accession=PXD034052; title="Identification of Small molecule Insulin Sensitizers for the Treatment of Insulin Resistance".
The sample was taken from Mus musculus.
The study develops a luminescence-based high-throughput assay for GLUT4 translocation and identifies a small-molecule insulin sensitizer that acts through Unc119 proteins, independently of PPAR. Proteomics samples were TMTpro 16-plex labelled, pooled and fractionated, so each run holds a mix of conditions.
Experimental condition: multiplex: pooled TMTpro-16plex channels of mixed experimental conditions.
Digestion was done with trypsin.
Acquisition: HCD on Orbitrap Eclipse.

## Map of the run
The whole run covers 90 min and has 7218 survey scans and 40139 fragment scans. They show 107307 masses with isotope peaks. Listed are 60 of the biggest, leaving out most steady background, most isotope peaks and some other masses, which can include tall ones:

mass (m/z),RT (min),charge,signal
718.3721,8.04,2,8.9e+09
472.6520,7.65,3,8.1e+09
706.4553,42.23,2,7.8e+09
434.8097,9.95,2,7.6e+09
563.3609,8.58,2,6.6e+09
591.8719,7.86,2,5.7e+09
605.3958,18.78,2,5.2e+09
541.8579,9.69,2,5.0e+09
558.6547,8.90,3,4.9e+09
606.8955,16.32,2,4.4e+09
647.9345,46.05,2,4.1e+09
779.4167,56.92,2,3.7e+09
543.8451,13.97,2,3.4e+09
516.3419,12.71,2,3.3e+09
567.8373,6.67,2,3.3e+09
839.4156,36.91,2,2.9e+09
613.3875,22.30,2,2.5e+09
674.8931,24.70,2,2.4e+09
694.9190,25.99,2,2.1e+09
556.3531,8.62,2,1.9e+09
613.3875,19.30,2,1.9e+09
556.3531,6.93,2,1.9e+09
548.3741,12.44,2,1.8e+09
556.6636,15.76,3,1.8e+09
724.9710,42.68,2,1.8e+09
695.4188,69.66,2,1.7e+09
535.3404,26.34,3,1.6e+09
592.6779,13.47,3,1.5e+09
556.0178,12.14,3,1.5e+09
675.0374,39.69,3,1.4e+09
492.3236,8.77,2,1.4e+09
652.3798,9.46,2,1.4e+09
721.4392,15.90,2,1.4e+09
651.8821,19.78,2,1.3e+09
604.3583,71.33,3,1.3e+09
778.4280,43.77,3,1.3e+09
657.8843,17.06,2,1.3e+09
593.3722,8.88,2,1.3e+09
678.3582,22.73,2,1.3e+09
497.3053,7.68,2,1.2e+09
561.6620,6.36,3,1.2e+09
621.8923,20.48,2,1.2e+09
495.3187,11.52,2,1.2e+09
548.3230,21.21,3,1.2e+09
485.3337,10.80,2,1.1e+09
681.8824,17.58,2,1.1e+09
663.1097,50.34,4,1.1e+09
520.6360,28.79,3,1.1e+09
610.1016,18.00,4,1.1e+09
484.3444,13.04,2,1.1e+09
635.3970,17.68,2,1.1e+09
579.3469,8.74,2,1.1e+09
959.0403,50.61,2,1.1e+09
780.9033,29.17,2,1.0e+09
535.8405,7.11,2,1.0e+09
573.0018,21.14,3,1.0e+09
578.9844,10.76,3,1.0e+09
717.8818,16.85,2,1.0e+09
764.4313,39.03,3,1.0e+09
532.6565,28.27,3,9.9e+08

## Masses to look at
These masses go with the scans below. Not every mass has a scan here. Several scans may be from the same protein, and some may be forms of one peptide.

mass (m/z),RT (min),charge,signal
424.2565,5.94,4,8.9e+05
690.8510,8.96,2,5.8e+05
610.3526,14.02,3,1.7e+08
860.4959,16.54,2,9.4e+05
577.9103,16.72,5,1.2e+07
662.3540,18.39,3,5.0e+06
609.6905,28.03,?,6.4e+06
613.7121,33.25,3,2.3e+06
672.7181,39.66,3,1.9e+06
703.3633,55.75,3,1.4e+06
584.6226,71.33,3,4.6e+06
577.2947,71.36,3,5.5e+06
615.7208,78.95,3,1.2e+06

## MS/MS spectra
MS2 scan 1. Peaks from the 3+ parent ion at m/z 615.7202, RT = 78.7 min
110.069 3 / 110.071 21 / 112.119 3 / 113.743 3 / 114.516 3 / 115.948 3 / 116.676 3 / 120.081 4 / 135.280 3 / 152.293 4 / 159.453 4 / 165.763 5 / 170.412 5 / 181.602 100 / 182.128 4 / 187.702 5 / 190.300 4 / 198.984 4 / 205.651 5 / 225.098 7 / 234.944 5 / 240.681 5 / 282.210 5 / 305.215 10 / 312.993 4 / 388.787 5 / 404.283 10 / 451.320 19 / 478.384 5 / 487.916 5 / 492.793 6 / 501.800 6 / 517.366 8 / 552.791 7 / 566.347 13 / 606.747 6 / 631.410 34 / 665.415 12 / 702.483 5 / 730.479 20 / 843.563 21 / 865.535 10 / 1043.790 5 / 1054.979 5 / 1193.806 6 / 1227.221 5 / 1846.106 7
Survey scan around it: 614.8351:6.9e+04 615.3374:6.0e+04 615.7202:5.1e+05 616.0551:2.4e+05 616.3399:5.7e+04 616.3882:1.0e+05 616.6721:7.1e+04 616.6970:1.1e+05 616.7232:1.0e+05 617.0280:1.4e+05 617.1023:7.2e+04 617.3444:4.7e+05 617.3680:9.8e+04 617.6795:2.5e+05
Assignment: [TMTpro]-VLNVLHSLVDK[TMTpro]
P(correct): 99%
Other possibilities: -
Source protein: Eukaryotic translation initiation factor 3 subunit L (Eif3l, Q8QZY1)
Interpreted peaks:
110.069 3 [n/a] / 110.071 21 [immonium H] / 112.119 3 [n/a] / 113.743 3 [n/a] / 114.516 3 [n/a] / 115.948 3 [n/a] / 116.676 3 [n/a] / 120.081 4 [n/a] / 135.280 3 [n/a] / 152.293 4 [n/a] / 159.453 4 [n/a] / 165.763 5 [n/a] / 170.412 5 [n/a] / 181.602 100 [n/a] / 182.128 4 [n/a] / 187.702 5 [n/a] / 190.300 4 [n/a] / 198.984 4 [n/a] / 205.651 5 [n/a] / 225.098 7 [int(HS)] / 234.944 5 [n/a] / 240.681 5 [n/a] / 282.210 5 [n/a] / 305.215 10 [intact tag] / 312.993 4 [n/a] / 388.787 5 [n/a] / 404.283 10 [b1] / 451.320 19 [y1] / 478.384 5 [n/a] / 487.916 5 [n/a] / 492.793 6 [y6-H2O++] / 501.800 6 [y6++] / 517.366 8 [b2] / 552.791 7 [n/a] / 566.347 13 [y2] / 606.747 6 [n/a] / 631.410 34 [b3] / 665.415 12 [y3] / 702.483 5 [a4] / 730.479 20 [b4] / 843.563 21 [b5] / 865.535 10 [y5] / 1043.790 5 [n/a] / 1054.979 5 [n/a] / 1193.806 6 [n/a] / 1227.221 5 [n/a] / 1846.106 7 [n/a]

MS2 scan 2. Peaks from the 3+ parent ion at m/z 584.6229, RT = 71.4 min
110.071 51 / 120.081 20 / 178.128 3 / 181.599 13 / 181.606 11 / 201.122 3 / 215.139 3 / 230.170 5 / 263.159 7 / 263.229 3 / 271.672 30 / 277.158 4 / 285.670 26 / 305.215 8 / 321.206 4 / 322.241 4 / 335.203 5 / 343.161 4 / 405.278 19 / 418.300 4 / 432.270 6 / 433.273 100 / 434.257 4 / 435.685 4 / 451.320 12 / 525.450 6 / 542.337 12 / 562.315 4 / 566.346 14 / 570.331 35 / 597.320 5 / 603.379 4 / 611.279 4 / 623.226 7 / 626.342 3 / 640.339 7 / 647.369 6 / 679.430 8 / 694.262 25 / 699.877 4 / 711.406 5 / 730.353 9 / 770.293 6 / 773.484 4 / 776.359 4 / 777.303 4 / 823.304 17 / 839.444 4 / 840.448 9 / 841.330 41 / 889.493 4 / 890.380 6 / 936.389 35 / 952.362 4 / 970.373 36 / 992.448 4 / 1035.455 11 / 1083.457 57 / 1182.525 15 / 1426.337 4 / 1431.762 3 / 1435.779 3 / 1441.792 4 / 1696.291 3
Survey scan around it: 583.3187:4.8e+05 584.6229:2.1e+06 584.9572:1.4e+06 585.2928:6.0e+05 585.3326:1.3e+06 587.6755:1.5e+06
Assignment: unknown

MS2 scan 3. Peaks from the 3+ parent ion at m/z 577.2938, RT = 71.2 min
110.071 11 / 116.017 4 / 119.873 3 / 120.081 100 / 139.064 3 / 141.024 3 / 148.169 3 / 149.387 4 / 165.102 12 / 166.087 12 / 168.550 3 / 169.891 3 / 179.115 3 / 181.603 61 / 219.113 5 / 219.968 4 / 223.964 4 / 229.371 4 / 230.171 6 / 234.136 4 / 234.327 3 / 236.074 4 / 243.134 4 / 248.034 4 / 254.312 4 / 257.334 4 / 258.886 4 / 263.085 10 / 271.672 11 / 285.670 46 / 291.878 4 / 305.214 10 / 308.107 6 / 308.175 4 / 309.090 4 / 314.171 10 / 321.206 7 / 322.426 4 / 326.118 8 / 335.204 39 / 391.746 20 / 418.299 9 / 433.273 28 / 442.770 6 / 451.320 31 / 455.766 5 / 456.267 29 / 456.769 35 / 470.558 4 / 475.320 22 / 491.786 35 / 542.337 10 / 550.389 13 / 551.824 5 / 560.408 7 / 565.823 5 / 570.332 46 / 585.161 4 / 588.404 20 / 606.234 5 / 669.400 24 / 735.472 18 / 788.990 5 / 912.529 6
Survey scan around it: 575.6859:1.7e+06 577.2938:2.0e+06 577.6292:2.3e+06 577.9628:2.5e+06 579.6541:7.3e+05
Assignment: [TMTpro]-QHVLEAFQFC[Carbamidomethyl]F
P(correct): 98%
Other possibilities: -
Source protein: D-3-phosphoglycerate dehydrogenase (Phgdh, Q61753)
Interpreted peaks:
110.071 11 [immonium H] / 116.017 4 [n/a] / 119.873 3 [n/a] / 120.081 100 [immonium F] / 139.064 3 [n/a] / 141.024 3 [n/a] / 148.169 3 [n/a] / 149.387 4 [n/a] / 165.102 12 [n/a] / 166.087 12 [y1] / 168.550 3 [n/a] / 169.891 3 [n/a] / 179.115 3 [n/a] / 181.603 61 [n/a] / 219.113 5 [int(AF)] / 219.968 4 [n/a] / 223.964 4 [n/a] / 229.371 4 [n/a] / 230.171 6 [n/a] / 234.136 4 [n/a] / 234.327 3 [n/a] / 236.074 4 [n/a] / 243.134 4 [int(LE)] / 248.034 4 [n/a] / 254.312 4 [n/a] / 257.334 4 [n/a] / 258.886 4 [n/a] / 263.085 10 [n/a] / 271.672 11 [n/a] / 285.670 46 [b2++] / 291.878 4 [n/a] / 305.214 10 [intact tag] / 308.107 6 [y2-H2O] / 308.175 4 [n/a] / 309.090 4 [n/a] / 314.171 10 [int(LEA)] / 321.206 7 [n/a] / 322.426 4 [n/a] / 326.118 8 [y2] / 335.204 39 [b3++] / 391.746 20 [b4++] / 418.299 9 [n/a] / 433.273 28 [b1] / 442.770 6 [n/a] / 451.320 31 [n/a] / 455.766 5 [n/a] / 456.267 29 [b5++] / 456.769 35 [n/a] / 470.558 4 [n/a] / 475.320 22 [n/a] / 491.786 35 [b6++] / 542.337 10 [a2] / 550.389 13 [n/a] / 551.824 5 [n/a] / 560.408 7 [n/a] / 565.823 5 [n/a] / 570.332 46 [b2] / 585.161 4 [n/a] / 588.404 20 [n/a] / 606.234 5 [n/a] / 669.400 24 [b3] / 735.472 18 [n/a] / 788.990 5 [n/a] / 912.529 6 [n/a]

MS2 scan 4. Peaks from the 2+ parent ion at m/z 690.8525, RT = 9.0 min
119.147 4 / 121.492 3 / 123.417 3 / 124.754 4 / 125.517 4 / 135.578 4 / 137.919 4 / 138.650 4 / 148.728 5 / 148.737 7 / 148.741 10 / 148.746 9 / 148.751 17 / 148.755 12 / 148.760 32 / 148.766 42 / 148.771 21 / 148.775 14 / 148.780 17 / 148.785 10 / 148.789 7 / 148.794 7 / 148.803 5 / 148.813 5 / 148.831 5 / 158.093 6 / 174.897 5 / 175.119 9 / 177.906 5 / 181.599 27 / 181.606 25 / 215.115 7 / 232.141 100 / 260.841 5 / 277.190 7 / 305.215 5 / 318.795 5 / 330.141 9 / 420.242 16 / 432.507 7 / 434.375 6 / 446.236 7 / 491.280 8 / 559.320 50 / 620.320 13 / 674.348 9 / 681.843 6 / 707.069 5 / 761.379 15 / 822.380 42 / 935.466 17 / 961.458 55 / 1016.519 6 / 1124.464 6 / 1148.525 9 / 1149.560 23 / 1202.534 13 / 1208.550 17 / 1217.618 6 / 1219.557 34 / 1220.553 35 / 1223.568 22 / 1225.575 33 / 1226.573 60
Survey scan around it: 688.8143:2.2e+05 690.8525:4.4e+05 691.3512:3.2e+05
Assignment: [TMTpro]-DAESDLVDGR
P(correct): 99%
Other possibilities: -
Source protein: Phosphoribosyl pyrophosphate synthase-associated protein 2 (Prpsap2, Q8R574)
Interpreted peaks:
119.147 4 [n/a] / 121.492 3 [n/a] / 123.417 3 [n/a] / 124.754 4 [n/a] / 125.517 4 [n/a] / 135.578 4 [n/a] / 137.919 4 [n/a] / 138.650 4 [n/a] / 148.728 5 [n/a] / 148.737 7 [n/a] / 148.741 10 [n/a] / 148.746 9 [n/a] / 148.751 17 [n/a] / 148.755 12 [n/a] / 148.760 32 [n/a] / 148.766 42 [n/a] / 148.771 21 [n/a] / 148.775 14 [n/a] / 148.780 17 [n/a] / 148.785 10 [n/a] / 148.789 7 [n/a] / 148.794 7 [n/a] / 148.803 5 [n/a] / 148.813 5 [n/a] / 148.831 5 [n/a] / 158.093 6 [y1-NH3] / 174.897 5 [n/a] / 175.119 9 [y1] / 177.906 5 [n/a] / 181.599 27 [n/a] / 181.606 25 [n/a] / 215.115 7 [y2-NH3] / 232.141 100 [y2] / 260.841 5 [n/a] / 277.190 7 [n/a] / 305.215 5 [intact tag] / 318.795 5 [n/a] / 330.141 9 [y3-NH3] / 420.242 16 [b1] / 432.507 7 [n/a] / 434.375 6 [n/a] / 446.236 7 [y4] / 491.280 8 [b2] / 559.320 50 [y5] / 620.320 13 [b3] / 674.348 9 [y6] / 681.843 6 [parent-H2O++] / 707.069 5 [n/a] / 761.379 15 [y7] / 822.380 42 [b5] / 935.466 17 [b6] / 961.458 55 [y9] / 1016.519 6 [b7-H2O] / 1124.464 6 [n/a] / 1148.525 9 [n/a] / 1149.560 23 [b8] / 1202.534 13 [n/a] / 1208.550 17 [n/a] / 1217.618 6 [n/a] / 1219.557 34 [n/a] / 1220.553 35 [n/a] / 1223.568 22 [n/a] / 1225.575 33 [n/a] / 1226.573 60 [n/a]

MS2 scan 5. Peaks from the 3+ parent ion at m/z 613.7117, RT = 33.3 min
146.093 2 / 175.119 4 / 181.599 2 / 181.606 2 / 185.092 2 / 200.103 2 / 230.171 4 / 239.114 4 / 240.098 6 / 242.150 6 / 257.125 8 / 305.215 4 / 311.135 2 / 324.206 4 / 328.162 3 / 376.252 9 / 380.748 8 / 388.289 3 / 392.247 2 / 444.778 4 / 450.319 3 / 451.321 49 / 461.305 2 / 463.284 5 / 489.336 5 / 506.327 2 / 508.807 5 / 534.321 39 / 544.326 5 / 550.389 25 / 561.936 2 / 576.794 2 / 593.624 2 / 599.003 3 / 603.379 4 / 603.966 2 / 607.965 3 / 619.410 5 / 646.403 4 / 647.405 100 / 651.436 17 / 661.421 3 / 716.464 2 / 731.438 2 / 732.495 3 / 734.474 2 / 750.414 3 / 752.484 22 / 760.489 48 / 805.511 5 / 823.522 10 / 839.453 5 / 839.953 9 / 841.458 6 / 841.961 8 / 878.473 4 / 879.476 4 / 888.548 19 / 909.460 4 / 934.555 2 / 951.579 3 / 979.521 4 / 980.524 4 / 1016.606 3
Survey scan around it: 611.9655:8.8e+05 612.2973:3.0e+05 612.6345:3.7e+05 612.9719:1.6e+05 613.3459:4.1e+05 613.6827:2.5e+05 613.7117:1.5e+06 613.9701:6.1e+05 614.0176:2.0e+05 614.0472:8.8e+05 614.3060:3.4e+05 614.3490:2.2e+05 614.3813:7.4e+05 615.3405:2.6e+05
Assignment: [TMTpro]-SAALIQQATTVK[TMTpro]
P(correct): 99%
Other possibilities: -
Source protein: Large ribosomal subunit protein uL6 (Rpl9, P51410)
Interpreted peaks:
146.093 2 [n/a] / 175.119 4 [n/a] / 181.599 2 [n/a] / 181.606 2 [n/a] / 185.092 2 [n/a] / 200.103 2 [int(QA)] / 230.171 4 [n/a] / 239.114 4 [n/a] / 240.098 6 [n/a] / 242.150 6 [int(IQ)] / 257.125 8 [int(QQ)] / 305.215 4 [intact tag] / 311.135 2 [n/a] / 324.206 4 [n/a] / 328.162 3 [int(QQA)] / 376.252 9 [n/a] / 380.748 8 [n/a] / 388.289 3 [n/a] / 392.247 2 [b1] / 444.778 4 [n/a] / 450.319 3 [n/a] / 451.321 49 [y1] / 461.305 2 [n/a] / 463.284 5 [b2] / 489.336 5 [n/a] / 506.327 2 [a3] / 508.807 5 [n/a] / 534.321 39 [b3] / 544.326 5 [n/a] / 550.389 25 [y2] / 561.936 2 [n/a] / 576.794 2 [n/a] / 593.624 2 [n/a] / 599.003 3 [n/a] / 603.379 4 [n/a] / 603.966 2 [n/a] / 607.965 3 [n/a] / 619.410 5 [a4] / 646.403 4 [n/a] / 647.405 100 [b4] / 651.436 17 [y3] / 661.421 3 [n/a] / 716.464 2 [n/a] / 731.438 2 [n/a] / 732.495 3 [a5] / 734.474 2 [y4-H2O] / 750.414 3 [n/a] / 752.484 22 [y4] / 760.489 48 [b5] / 805.511 5 [y5-H2O] / 823.522 10 [y5] / 839.453 5 [n/a] / 839.953 9 [n/a] / 841.458 6 [n/a] / 841.961 8 [n/a] / 878.473 4 [n/a] / 879.476 4 [n/a] / 888.548 19 [b6] / 909.460 4 [n/a] / 934.555 2 [y6-NH3] / 951.579 3 [y6] / 979.521 4 [n/a] / 980.524 4 [n/a] / 1016.606 3 [b7]

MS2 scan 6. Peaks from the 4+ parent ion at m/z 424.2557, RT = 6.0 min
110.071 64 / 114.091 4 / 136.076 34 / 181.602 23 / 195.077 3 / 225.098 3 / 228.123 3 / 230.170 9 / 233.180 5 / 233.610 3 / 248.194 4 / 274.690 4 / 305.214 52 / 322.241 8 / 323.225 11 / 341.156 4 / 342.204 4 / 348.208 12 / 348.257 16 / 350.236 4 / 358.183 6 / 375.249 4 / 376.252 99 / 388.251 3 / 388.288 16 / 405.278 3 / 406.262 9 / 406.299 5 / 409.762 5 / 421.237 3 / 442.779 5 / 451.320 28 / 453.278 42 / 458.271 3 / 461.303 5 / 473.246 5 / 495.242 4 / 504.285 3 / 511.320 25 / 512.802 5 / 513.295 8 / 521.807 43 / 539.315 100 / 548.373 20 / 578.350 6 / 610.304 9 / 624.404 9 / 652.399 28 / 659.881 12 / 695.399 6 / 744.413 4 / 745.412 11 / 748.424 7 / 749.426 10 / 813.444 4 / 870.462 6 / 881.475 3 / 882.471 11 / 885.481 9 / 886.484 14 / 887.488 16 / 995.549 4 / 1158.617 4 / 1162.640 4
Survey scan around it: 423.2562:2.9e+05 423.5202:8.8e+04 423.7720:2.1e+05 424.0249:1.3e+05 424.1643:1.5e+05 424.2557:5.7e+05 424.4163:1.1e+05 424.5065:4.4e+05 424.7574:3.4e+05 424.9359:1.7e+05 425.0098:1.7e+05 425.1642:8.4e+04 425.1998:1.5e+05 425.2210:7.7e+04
Assignment: [TMTpro]-AYIHSNRPK[TMTpro]
P(correct): 99%
Other possibilities: -
Source protein: Protein odr-4 homolog (Odr4, Q4PJX1)
Interpreted peaks:
110.071 64 [immonium H] / 114.091 4 [n/a] / 136.076 34 [immonium Y] / 181.602 23 [n/a] / 195.077 3 [n/a] / 225.098 3 [int(HS)] / 228.123 3 [n/a] / 230.170 9 [n/a] / 233.180 5 [n/a] / 233.610 3 [n/a] / 248.194 4 [n/a] / 274.690 4 [y2++] / 305.214 52 [intact tag] / 322.241 8 [n/a] / 323.225 11 [n/a] / 341.156 4 [n/a] / 342.204 4 [n/a] / 348.208 12 [y6+++] / 348.257 16 [a1] / 350.236 4 [n/a] / 358.183 6 [int(SNR)] / 375.249 4 [n/a] / 376.252 99 [b1] / 388.251 3 [n/a] / 388.288 16 [n/a] / 405.278 3 [n/a] / 406.262 9 [n/a] / 406.299 5 [n/a] / 409.762 5 [y4++] / 421.237 3 [n/a] / 442.779 5 [n/a] / 451.320 28 [y1] / 453.278 42 [y5++] / 458.271 3 [n/a] / 461.303 5 [n/a] / 473.246 5 [n/a] / 495.242 4 [int(HSNR)] / 504.285 3 [n/a] / 511.320 25 [a2] / 512.802 5 [y6-H2O++] / 513.295 8 [y6-NH3++] / 521.807 43 [y6++] / 539.315 100 [b2] / 548.373 20 [y2] / 578.350 6 [y7++] / 610.304 9 [n/a] / 624.404 9 [a3] / 652.399 28 [b3] / 659.881 12 [y8++] / 695.399 6 [n/a] / 744.413 4 [n/a] / 745.412 11 [n/a] / 748.424 7 [n/a] / 749.426 10 [n/a] / 813.444 4 [n/a] / 870.462 6 [n/a] / 881.475 3 [n/a] / 882.471 11 [n/a] / 885.481 9 [n/a] / 886.484 14 [n/a] / 887.488 16 [n/a] / 995.549 4 [n/a] / 1158.617 4 [n/a] / 1162.640 4 [n/a]

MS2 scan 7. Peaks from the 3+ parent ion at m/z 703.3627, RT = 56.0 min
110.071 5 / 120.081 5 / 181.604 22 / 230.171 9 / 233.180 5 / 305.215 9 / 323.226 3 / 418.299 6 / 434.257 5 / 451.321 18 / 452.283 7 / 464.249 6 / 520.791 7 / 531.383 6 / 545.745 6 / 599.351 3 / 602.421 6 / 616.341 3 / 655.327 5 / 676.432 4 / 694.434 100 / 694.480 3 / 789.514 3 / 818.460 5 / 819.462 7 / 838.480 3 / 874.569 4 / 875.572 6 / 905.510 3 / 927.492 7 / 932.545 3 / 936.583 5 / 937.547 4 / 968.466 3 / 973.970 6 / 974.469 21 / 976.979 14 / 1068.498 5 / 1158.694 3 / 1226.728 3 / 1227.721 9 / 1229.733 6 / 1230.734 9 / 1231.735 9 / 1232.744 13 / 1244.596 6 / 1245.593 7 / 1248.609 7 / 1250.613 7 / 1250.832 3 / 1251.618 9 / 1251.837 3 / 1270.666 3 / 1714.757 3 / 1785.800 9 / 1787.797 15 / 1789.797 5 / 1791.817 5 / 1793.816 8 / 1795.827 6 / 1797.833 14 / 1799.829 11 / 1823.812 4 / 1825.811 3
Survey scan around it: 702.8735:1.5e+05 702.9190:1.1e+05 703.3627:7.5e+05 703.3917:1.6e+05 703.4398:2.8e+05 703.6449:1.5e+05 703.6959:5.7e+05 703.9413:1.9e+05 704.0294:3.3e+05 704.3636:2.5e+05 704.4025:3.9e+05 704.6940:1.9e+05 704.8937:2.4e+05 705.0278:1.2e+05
Assignment: [TMTpro]-ESWMTELPPEMK[TMTpro] with a sodium ion in place of a proton (+21.982 Da) (unlocalised)
P(correct): 40%
Other possibilities: other 60%
Source protein: GPALPP motifs-containing protein 1 (Gpalpp1, Q69ZC8), if the peptide is right
Interpreted peaks:
110.071 5 [n/a] / 120.081 5 [n/a] / 181.604 22 [n/a] / 230.171 9 [n/a] / 233.180 5 [n/a] / 305.215 9 [intact tag] / 323.226 3 [n/a] / 418.299 6 [n/a] / 434.257 5 [b1] / 451.321 18 [y1] / 452.283 7 [n/a] / 464.249 6 [y5++] / 520.791 7 [y6++] / 531.383 6 [n/a] / 545.745 6 [n/a] / 599.351 3 [n/a] / 602.421 6 [n/a] / 616.341 3 [n/a] / 655.327 5 [n/a] / 676.432 4 [n/a] / 694.434 100 [n/a] / 694.480 3 [n/a] / 789.514 3 [n/a] / 818.460 5 [n/a] / 819.462 7 [n/a] / 838.480 3 [n/a] / 874.569 4 [n/a] / 875.572 6 [n/a] / 905.510 3 [n/a] / 927.492 7 [y5] / 932.545 3 [n/a] / 936.583 5 [n/a] / 937.547 4 [n/a] / 968.466 3 [n/a] / 973.970 6 [n/a] / 974.469 21 [n/a] / 976.979 14 [n/a] / 1068.498 5 [b6] / 1158.694 3 [n/a] / 1226.728 3 [n/a] / 1227.721 9 [n/a] / 1229.733 6 [n/a] / 1230.734 9 [n/a] / 1231.735 9 [n/a] / 1232.744 13 [n/a] / 1244.596 6 [n/a] / 1245.593 7 [n/a] / 1248.609 7 [n/a] / 1250.613 7 [n/a] / 1250.832 3 [n/a] / 1251.618 9 [n/a] / 1251.837 3 [n/a] / 1270.666 3 [y8] / 1714.757 3 [n/a] / 1785.800 9 [n/a] / 1787.797 15 [n/a] / 1789.797 5 [n/a] / 1791.817 5 [n/a] / 1793.816 8 [n/a] / 1795.827 6 [n/a] / 1797.833 14 [n/a] / 1799.829 11 [n/a] / 1823.812 4 [n/a] / 1825.811 3 [n/a]

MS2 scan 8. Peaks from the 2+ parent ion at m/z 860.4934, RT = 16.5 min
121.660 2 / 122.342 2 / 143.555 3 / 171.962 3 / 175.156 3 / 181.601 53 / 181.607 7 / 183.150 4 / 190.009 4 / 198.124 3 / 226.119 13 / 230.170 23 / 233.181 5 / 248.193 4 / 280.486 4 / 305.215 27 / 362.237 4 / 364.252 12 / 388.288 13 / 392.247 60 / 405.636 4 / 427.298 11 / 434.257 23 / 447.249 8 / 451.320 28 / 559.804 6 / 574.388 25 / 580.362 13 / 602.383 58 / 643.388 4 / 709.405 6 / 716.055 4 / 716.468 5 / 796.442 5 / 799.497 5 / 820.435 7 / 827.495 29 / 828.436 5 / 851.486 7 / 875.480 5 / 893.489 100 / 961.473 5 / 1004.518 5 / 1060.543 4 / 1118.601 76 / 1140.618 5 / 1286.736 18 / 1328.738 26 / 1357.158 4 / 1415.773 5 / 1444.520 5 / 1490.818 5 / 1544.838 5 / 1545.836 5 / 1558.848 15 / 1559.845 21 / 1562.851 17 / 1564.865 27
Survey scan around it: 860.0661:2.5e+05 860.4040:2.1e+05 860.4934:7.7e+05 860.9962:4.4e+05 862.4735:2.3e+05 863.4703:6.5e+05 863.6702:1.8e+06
Assignment: [TMTpro]-SPLPQPSEEK[TMTpro]
P(correct): 99%
Other possibilities: -
Source protein: Chromatin assembly factor 1 subunit B (Chaf1b, Q9D0N7)
Interpreted peaks:
121.660 2 [n/a] / 122.342 2 [n/a] / 143.555 3 [n/a] / 171.962 3 [n/a] / 175.156 3 [n/a] / 181.601 53 [n/a] / 181.607 7 [n/a] / 183.150 4 [n/a] / 190.009 4 [n/a] / 198.124 3 [int(PQ-CO)] / 226.119 13 [int(PQ)] / 230.170 23 [n/a] / 233.181 5 [n/a] / 248.193 4 [n/a] / 280.486 4 [n/a] / 305.215 27 [intact tag] / 362.237 4 [n/a] / 364.252 12 [a1] / 388.288 13 [n/a] / 392.247 60 [b1] / 405.636 4 [n/a] / 427.298 11 [n/a] / 434.257 23 [n/a] / 447.249 8 [y5++] / 451.320 28 [y1] / 559.804 6 [y7++] / 574.388 25 [a3] / 580.362 13 [y2] / 602.383 58 [b3] / 643.388 4 [n/a] / 709.405 6 [y3] / 716.055 4 [n/a] / 716.468 5 [n/a] / 796.442 5 [y4] / 799.497 5 [a5] / 820.435 7 [n/a] / 827.495 29 [b5] / 828.436 5 [n/a] / 851.486 7 [parent-H2O++] / 875.480 5 [y5-H2O] / 893.489 100 [y5] / 961.473 5 [n/a] / 1004.518 5 [y6-NH3] / 1060.543 4 [n/a] / 1118.601 76 [y7] / 1140.618 5 [b8] / 1286.736 18 [n/a] / 1328.738 26 [y9] / 1357.158 4 [n/a] / 1415.773 5 [n/a] / 1444.520 5 [n/a] / 1490.818 5 [n/a] / 1544.838 5 [n/a] / 1545.836 5 [n/a] / 1558.848 15 [n/a] / 1559.845 21 [n/a] / 1562.851 17 [n/a] / 1564.865 27 [n/a]

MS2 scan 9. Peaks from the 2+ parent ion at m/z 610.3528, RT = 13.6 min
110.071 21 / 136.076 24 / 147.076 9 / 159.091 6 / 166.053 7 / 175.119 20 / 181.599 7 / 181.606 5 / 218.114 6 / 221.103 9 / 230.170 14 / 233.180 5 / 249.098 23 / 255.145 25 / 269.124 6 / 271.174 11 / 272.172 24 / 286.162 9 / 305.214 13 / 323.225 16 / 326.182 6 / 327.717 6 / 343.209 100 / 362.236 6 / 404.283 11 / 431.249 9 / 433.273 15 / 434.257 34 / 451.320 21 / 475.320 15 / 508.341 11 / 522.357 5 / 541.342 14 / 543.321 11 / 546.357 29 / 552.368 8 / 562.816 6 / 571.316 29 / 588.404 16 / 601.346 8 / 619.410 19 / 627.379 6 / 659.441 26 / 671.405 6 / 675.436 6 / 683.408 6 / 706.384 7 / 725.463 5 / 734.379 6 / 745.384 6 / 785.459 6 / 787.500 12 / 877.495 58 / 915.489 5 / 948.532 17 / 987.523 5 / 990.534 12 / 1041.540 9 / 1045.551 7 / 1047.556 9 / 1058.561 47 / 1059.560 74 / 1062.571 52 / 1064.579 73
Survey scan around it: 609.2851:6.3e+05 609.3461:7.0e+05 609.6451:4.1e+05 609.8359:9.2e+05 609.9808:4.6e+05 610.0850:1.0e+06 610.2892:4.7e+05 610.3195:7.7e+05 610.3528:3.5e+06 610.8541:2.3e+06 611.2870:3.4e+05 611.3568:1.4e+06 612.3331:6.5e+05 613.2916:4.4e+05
Assignment: [TMTpro]-GLLSSDAPR
P(correct): 99%
Other possibilities: -
Source protein: Phosphoribosyl pyrophosphate synthase-associated protein 2 (Prpsap2, Q8R574)
Interpreted peaks:
110.071 21 [n/a] / 136.076 24 [n/a] / 147.076 9 [n/a] / 159.091 6 [n/a] / 166.053 7 [n/a] / 175.119 20 [y1] / 181.599 7 [n/a] / 181.606 5 [n/a] / 218.114 6 [n/a] / 221.103 9 [n/a] / 230.170 14 [n/a] / 233.180 5 [n/a] / 249.098 23 [n/a] / 255.145 25 [y2-NH3] / 269.124 6 [n/a] / 271.174 11 [n/a] / 272.172 24 [y2] / 286.162 9 [n/a] / 305.214 13 [intact tag] / 323.225 16 [n/a] / 326.182 6 [y3-NH3] / 327.717 6 [n/a] / 343.209 100 [y3] / 362.236 6 [b1] / 404.283 11 [n/a] / 431.249 9 [n/a] / 433.273 15 [n/a] / 434.257 34 [n/a] / 451.320 21 [n/a] / 475.320 15 [b2] / 508.341 11 [n/a] / 522.357 5 [n/a] / 541.342 14 [n/a] / 543.321 11 [n/a] / 546.357 29 [n/a] / 552.368 8 [n/a] / 562.816 6 [n/a] / 571.316 29 [n/a] / 588.404 16 [b3] / 601.346 8 [parent-H2O++] / 619.410 19 [n/a] / 627.379 6 [n/a] / 659.441 26 [n/a] / 671.405 6 [n/a] / 675.436 6 [b4] / 683.408 6 [n/a] / 706.384 7 [n/a] / 725.463 5 [n/a] / 734.379 6 [n/a] / 745.384 6 [y7] / 785.459 6 [n/a] / 787.500 12 [n/a] / 877.495 58 [b6] / 915.489 5 [n/a] / 948.532 17 [b7] / 987.523 5 [n/a] / 990.534 12 [n/a] / 1041.540 9 [n/a] / 1045.551 7 [n/a] / 1047.556 9 [n/a] / 1058.561 47 [n/a] / 1059.560 74 [n/a] / 1062.571 52 [n/a] / 1064.579 73 [n/a]

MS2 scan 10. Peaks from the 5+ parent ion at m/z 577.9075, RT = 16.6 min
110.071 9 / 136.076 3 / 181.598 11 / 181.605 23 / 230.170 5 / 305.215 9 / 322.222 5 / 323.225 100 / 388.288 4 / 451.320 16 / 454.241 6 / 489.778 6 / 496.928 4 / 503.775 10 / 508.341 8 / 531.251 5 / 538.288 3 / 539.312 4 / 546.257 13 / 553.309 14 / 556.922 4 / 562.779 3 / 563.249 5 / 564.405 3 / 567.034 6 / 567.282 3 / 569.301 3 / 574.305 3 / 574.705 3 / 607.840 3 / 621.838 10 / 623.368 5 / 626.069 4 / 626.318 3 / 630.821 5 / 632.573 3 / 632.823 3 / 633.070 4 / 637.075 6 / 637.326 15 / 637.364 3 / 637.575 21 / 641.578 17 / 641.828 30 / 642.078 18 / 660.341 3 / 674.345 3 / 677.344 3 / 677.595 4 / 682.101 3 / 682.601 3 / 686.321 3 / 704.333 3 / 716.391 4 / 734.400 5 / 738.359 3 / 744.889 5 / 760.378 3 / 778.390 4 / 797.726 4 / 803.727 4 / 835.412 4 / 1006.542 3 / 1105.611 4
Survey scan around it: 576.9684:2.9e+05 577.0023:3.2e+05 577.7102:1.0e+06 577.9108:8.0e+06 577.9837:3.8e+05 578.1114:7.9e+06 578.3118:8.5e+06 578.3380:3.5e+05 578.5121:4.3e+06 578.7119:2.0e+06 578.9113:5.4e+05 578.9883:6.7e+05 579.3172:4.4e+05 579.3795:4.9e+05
Assignment: no peptide assigned

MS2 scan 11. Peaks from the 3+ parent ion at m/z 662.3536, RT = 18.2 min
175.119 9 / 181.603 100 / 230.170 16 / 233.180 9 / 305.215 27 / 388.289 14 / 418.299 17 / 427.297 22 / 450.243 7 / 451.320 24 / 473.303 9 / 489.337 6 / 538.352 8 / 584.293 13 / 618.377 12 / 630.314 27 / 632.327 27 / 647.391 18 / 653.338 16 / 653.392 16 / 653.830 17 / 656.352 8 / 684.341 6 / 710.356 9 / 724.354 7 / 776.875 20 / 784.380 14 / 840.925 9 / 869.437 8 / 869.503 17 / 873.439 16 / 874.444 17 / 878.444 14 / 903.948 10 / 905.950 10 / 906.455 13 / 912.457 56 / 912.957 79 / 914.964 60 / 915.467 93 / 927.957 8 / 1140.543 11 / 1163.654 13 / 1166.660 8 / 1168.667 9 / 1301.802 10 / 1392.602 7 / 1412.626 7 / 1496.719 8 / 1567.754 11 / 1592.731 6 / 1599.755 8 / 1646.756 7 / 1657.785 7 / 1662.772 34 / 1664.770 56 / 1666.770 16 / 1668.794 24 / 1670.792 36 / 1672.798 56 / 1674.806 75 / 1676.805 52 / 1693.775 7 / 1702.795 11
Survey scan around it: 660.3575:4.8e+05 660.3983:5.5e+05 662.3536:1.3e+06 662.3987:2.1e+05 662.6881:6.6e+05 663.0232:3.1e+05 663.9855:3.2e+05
Assignment: [TMTpro]-LAEQVSSYNESK[TMTpro], carrying a sodium ion in place of a proton (+21.982 Da) at an undetermined site
P(correct): 40%
Other possibilities: other 60%
Source protein: GPALPP motifs-containing protein 1 (Gpalpp1, Q69ZC8), if the peptide is right
Interpreted peaks:
175.119 9 [n/a] / 181.603 100 [n/a] / 230.170 16 [n/a] / 233.180 9 [n/a] / 305.215 27 [intact tag] / 388.289 14 [n/a] / 418.299 17 [b1] / 427.297 22 [n/a] / 450.243 7 [n/a] / 451.320 24 [y1] / 473.303 9 [n/a] / 489.337 6 [b2] / 538.352 8 [y2] / 584.293 13 [n/a] / 618.377 12 [b3] / 630.314 27 [n/a] / 632.327 27 [n/a] / 647.391 18 [n/a] / 653.338 16 [n/a] / 653.392 16 [n/a] / 653.830 17 [n/a] / 656.352 8 [parent-H2O+++] / 684.341 6 [y9++] / 710.356 9 [n/a] / 724.354 7 [n/a] / 776.875 20 [n/a] / 784.380 14 [y11++] / 840.925 9 [n/a] / 869.437 8 [n/a] / 869.503 17 [n/a] / 873.439 16 [n/a] / 874.444 17 [n/a] / 878.444 14 [n/a] / 903.948 10 [n/a] / 905.950 10 [n/a] / 906.455 13 [n/a] / 912.457 56 [n/a] / 912.957 79 [n/a] / 914.964 60 [n/a] / 915.467 93 [n/a] / 927.957 8 [n/a] / 1140.543 11 [y7] / 1163.654 13 [n/a] / 1166.660 8 [n/a] / 1168.667 9 [n/a] / 1301.802 10 [n/a] / 1392.602 7 [n/a] / 1412.626 7 [n/a] / 1496.719 8 [y10] / 1567.754 11 [y11] / 1592.731 6 [n/a] / 1599.755 8 [n/a] / 1646.756 7 [n/a] / 1657.785 7 [n/a] / 1662.772 34 [n/a] / 1664.770 56 [n/a] / 1666.770 16 [n/a] / 1668.794 24 [n/a] / 1670.792 36 [n/a] / 1672.798 56 [n/a] / 1674.806 75 [n/a] / 1676.805 52 [n/a] / 1693.775 7 [n/a] / 1702.795 11 [n/a]

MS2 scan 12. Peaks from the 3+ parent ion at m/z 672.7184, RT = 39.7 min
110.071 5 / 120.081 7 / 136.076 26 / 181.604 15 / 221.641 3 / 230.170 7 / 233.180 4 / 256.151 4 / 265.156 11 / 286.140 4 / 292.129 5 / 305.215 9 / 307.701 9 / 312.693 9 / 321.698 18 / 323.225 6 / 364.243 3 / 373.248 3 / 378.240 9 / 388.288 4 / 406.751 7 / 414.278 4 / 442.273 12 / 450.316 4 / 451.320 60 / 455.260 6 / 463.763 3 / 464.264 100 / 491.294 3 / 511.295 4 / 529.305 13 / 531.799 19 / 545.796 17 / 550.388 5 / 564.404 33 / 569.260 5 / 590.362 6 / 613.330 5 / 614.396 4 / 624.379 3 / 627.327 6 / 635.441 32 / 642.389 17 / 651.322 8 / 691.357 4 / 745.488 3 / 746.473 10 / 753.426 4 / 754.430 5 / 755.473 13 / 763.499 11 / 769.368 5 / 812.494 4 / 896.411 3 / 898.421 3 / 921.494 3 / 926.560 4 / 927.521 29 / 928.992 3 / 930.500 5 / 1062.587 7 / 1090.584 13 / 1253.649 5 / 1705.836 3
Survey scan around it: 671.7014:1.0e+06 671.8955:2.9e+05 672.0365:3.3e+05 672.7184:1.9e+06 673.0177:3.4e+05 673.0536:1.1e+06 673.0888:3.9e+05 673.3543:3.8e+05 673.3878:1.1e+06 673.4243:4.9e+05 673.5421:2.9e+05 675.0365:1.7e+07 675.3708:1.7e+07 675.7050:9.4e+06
Assignment: [TMTpro]-HSLLGDYYQAIK[TMTpro]
P(correct): 99%
Other possibilities: -
Source protein: Eukaryotic translation initiation factor 3 subunit L (Eif3l, Q8QZY1)
Interpreted peaks:
110.071 5 [immonium H] / 120.081 7 [n/a] / 136.076 26 [immonium Y] / 181.604 15 [n/a] / 221.641 3 [b1++] / 230.170 7 [n/a] / 233.180 4 [n/a] / 256.151 4 [b2-H2O++] / 265.156 11 [b2++] / 286.140 4 [int(LGD)] / 292.129 5 [int(YQ)] / 305.215 9 [intact tag] / 307.701 9 [n/a] / 312.693 9 [b3-H2O++] / 321.698 18 [b3++] / 323.225 6 [n/a] / 364.243 3 [n/a] / 373.248 3 [n/a] / 378.240 9 [b4++] / 388.288 4 [n/a] / 406.751 7 [b5++] / 414.278 4 [a1] / 442.273 12 [b1] / 450.316 4 [n/a] / 451.320 60 [y1] / 455.260 6 [b6-H2O++] / 463.763 3 [n/a] / 464.264 100 [b6++] / 491.294 3 [n/a] / 511.295 4 [b2-H2O] / 529.305 13 [b2] / 531.799 19 [n/a] / 545.796 17 [b7++] / 550.388 5 [n/a] / 564.404 33 [y2] / 569.260 5 [n/a] / 590.362 6 [n/a] / 613.330 5 [n/a] / 614.396 4 [a3] / 624.379 3 [b3-H2O] / 627.327 6 [b8++] / 635.441 32 [y3] / 642.389 17 [b3] / 651.322 8 [n/a] / 691.357 4 [b9++] / 745.488 3 [y4-H2O] / 746.473 10 [y4-NH3] / 753.426 4 [n/a] / 754.430 5 [n/a] / 755.473 13 [b4] / 763.499 11 [y4] / 769.368 5 [n/a] / 812.494 4 [b5] / 896.411 3 [n/a] / 898.421 3 [n/a] / 921.494 3 [n/a] / 926.560 4 [y5] / 927.521 29 [b6] / 928.992 3 [n/a] / 930.500 5 [n/a] / 1062.587 7 [a7] / 1090.584 13 [b7] / 1253.649 5 [b8] / 1705.836 3 [n/a]

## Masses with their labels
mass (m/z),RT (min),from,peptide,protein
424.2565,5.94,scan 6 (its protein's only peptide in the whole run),[TMTpro]-AYIHSNRPK[TMTpro],Odr4 (rests on one peptide)
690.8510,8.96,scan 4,[TMTpro]-DAESDLVDGR,Prpsap2
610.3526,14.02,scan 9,[TMTpro]-GLLSSDAPR,Prpsap2
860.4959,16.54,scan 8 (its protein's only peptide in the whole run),[TMTpro]-SPLPQPSEEK[TMTpro],Chaf1b (rests on one peptide)
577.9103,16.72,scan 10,unknown,-
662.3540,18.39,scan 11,[TMTpro]-LAEQVSSYNESK[TMTpro] with a sodium ion in place of a proton (+21.982 Da); the site is not settled (only a guess),"Gpalpp1, if the peptide is right"
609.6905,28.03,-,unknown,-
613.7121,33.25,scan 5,[TMTpro]-SAALIQQATTVK[TMTpro],Rpl9
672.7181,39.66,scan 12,[TMTpro]-HSLLGDYYQAIK[TMTpro],Eif3l
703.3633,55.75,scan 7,"[TMTpro]-ESWMTELPPEMK[TMTpro] plus a sodium ion in place of a proton (+21.982 Da), site not determined (only a guess)","Gpalpp1, if the peptide is right"
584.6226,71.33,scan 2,unknown,-
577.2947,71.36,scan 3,[TMTpro]-QHVLEAFQFC[Carbamidomethyl]F,Phgdh
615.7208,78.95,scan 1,[TMTpro]-VLNVLHSLVDK[TMTpro],Eif3l

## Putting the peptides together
- Scans 1 and 12: 2 peptides of Eukaryotic translation initiation factor 3 subunit L (Eif3l, Q8QZY1). These scans cover residues 227-237 and 281-292 of its 564 residues.
- Scans 4 and 9: 2 peptides of Phosphoribosyl pyrophosphate synthase-associated protein 2 (Prpsap2, Q8R574). These scans cover residues 216-225 and 300-308 of its 369 residues.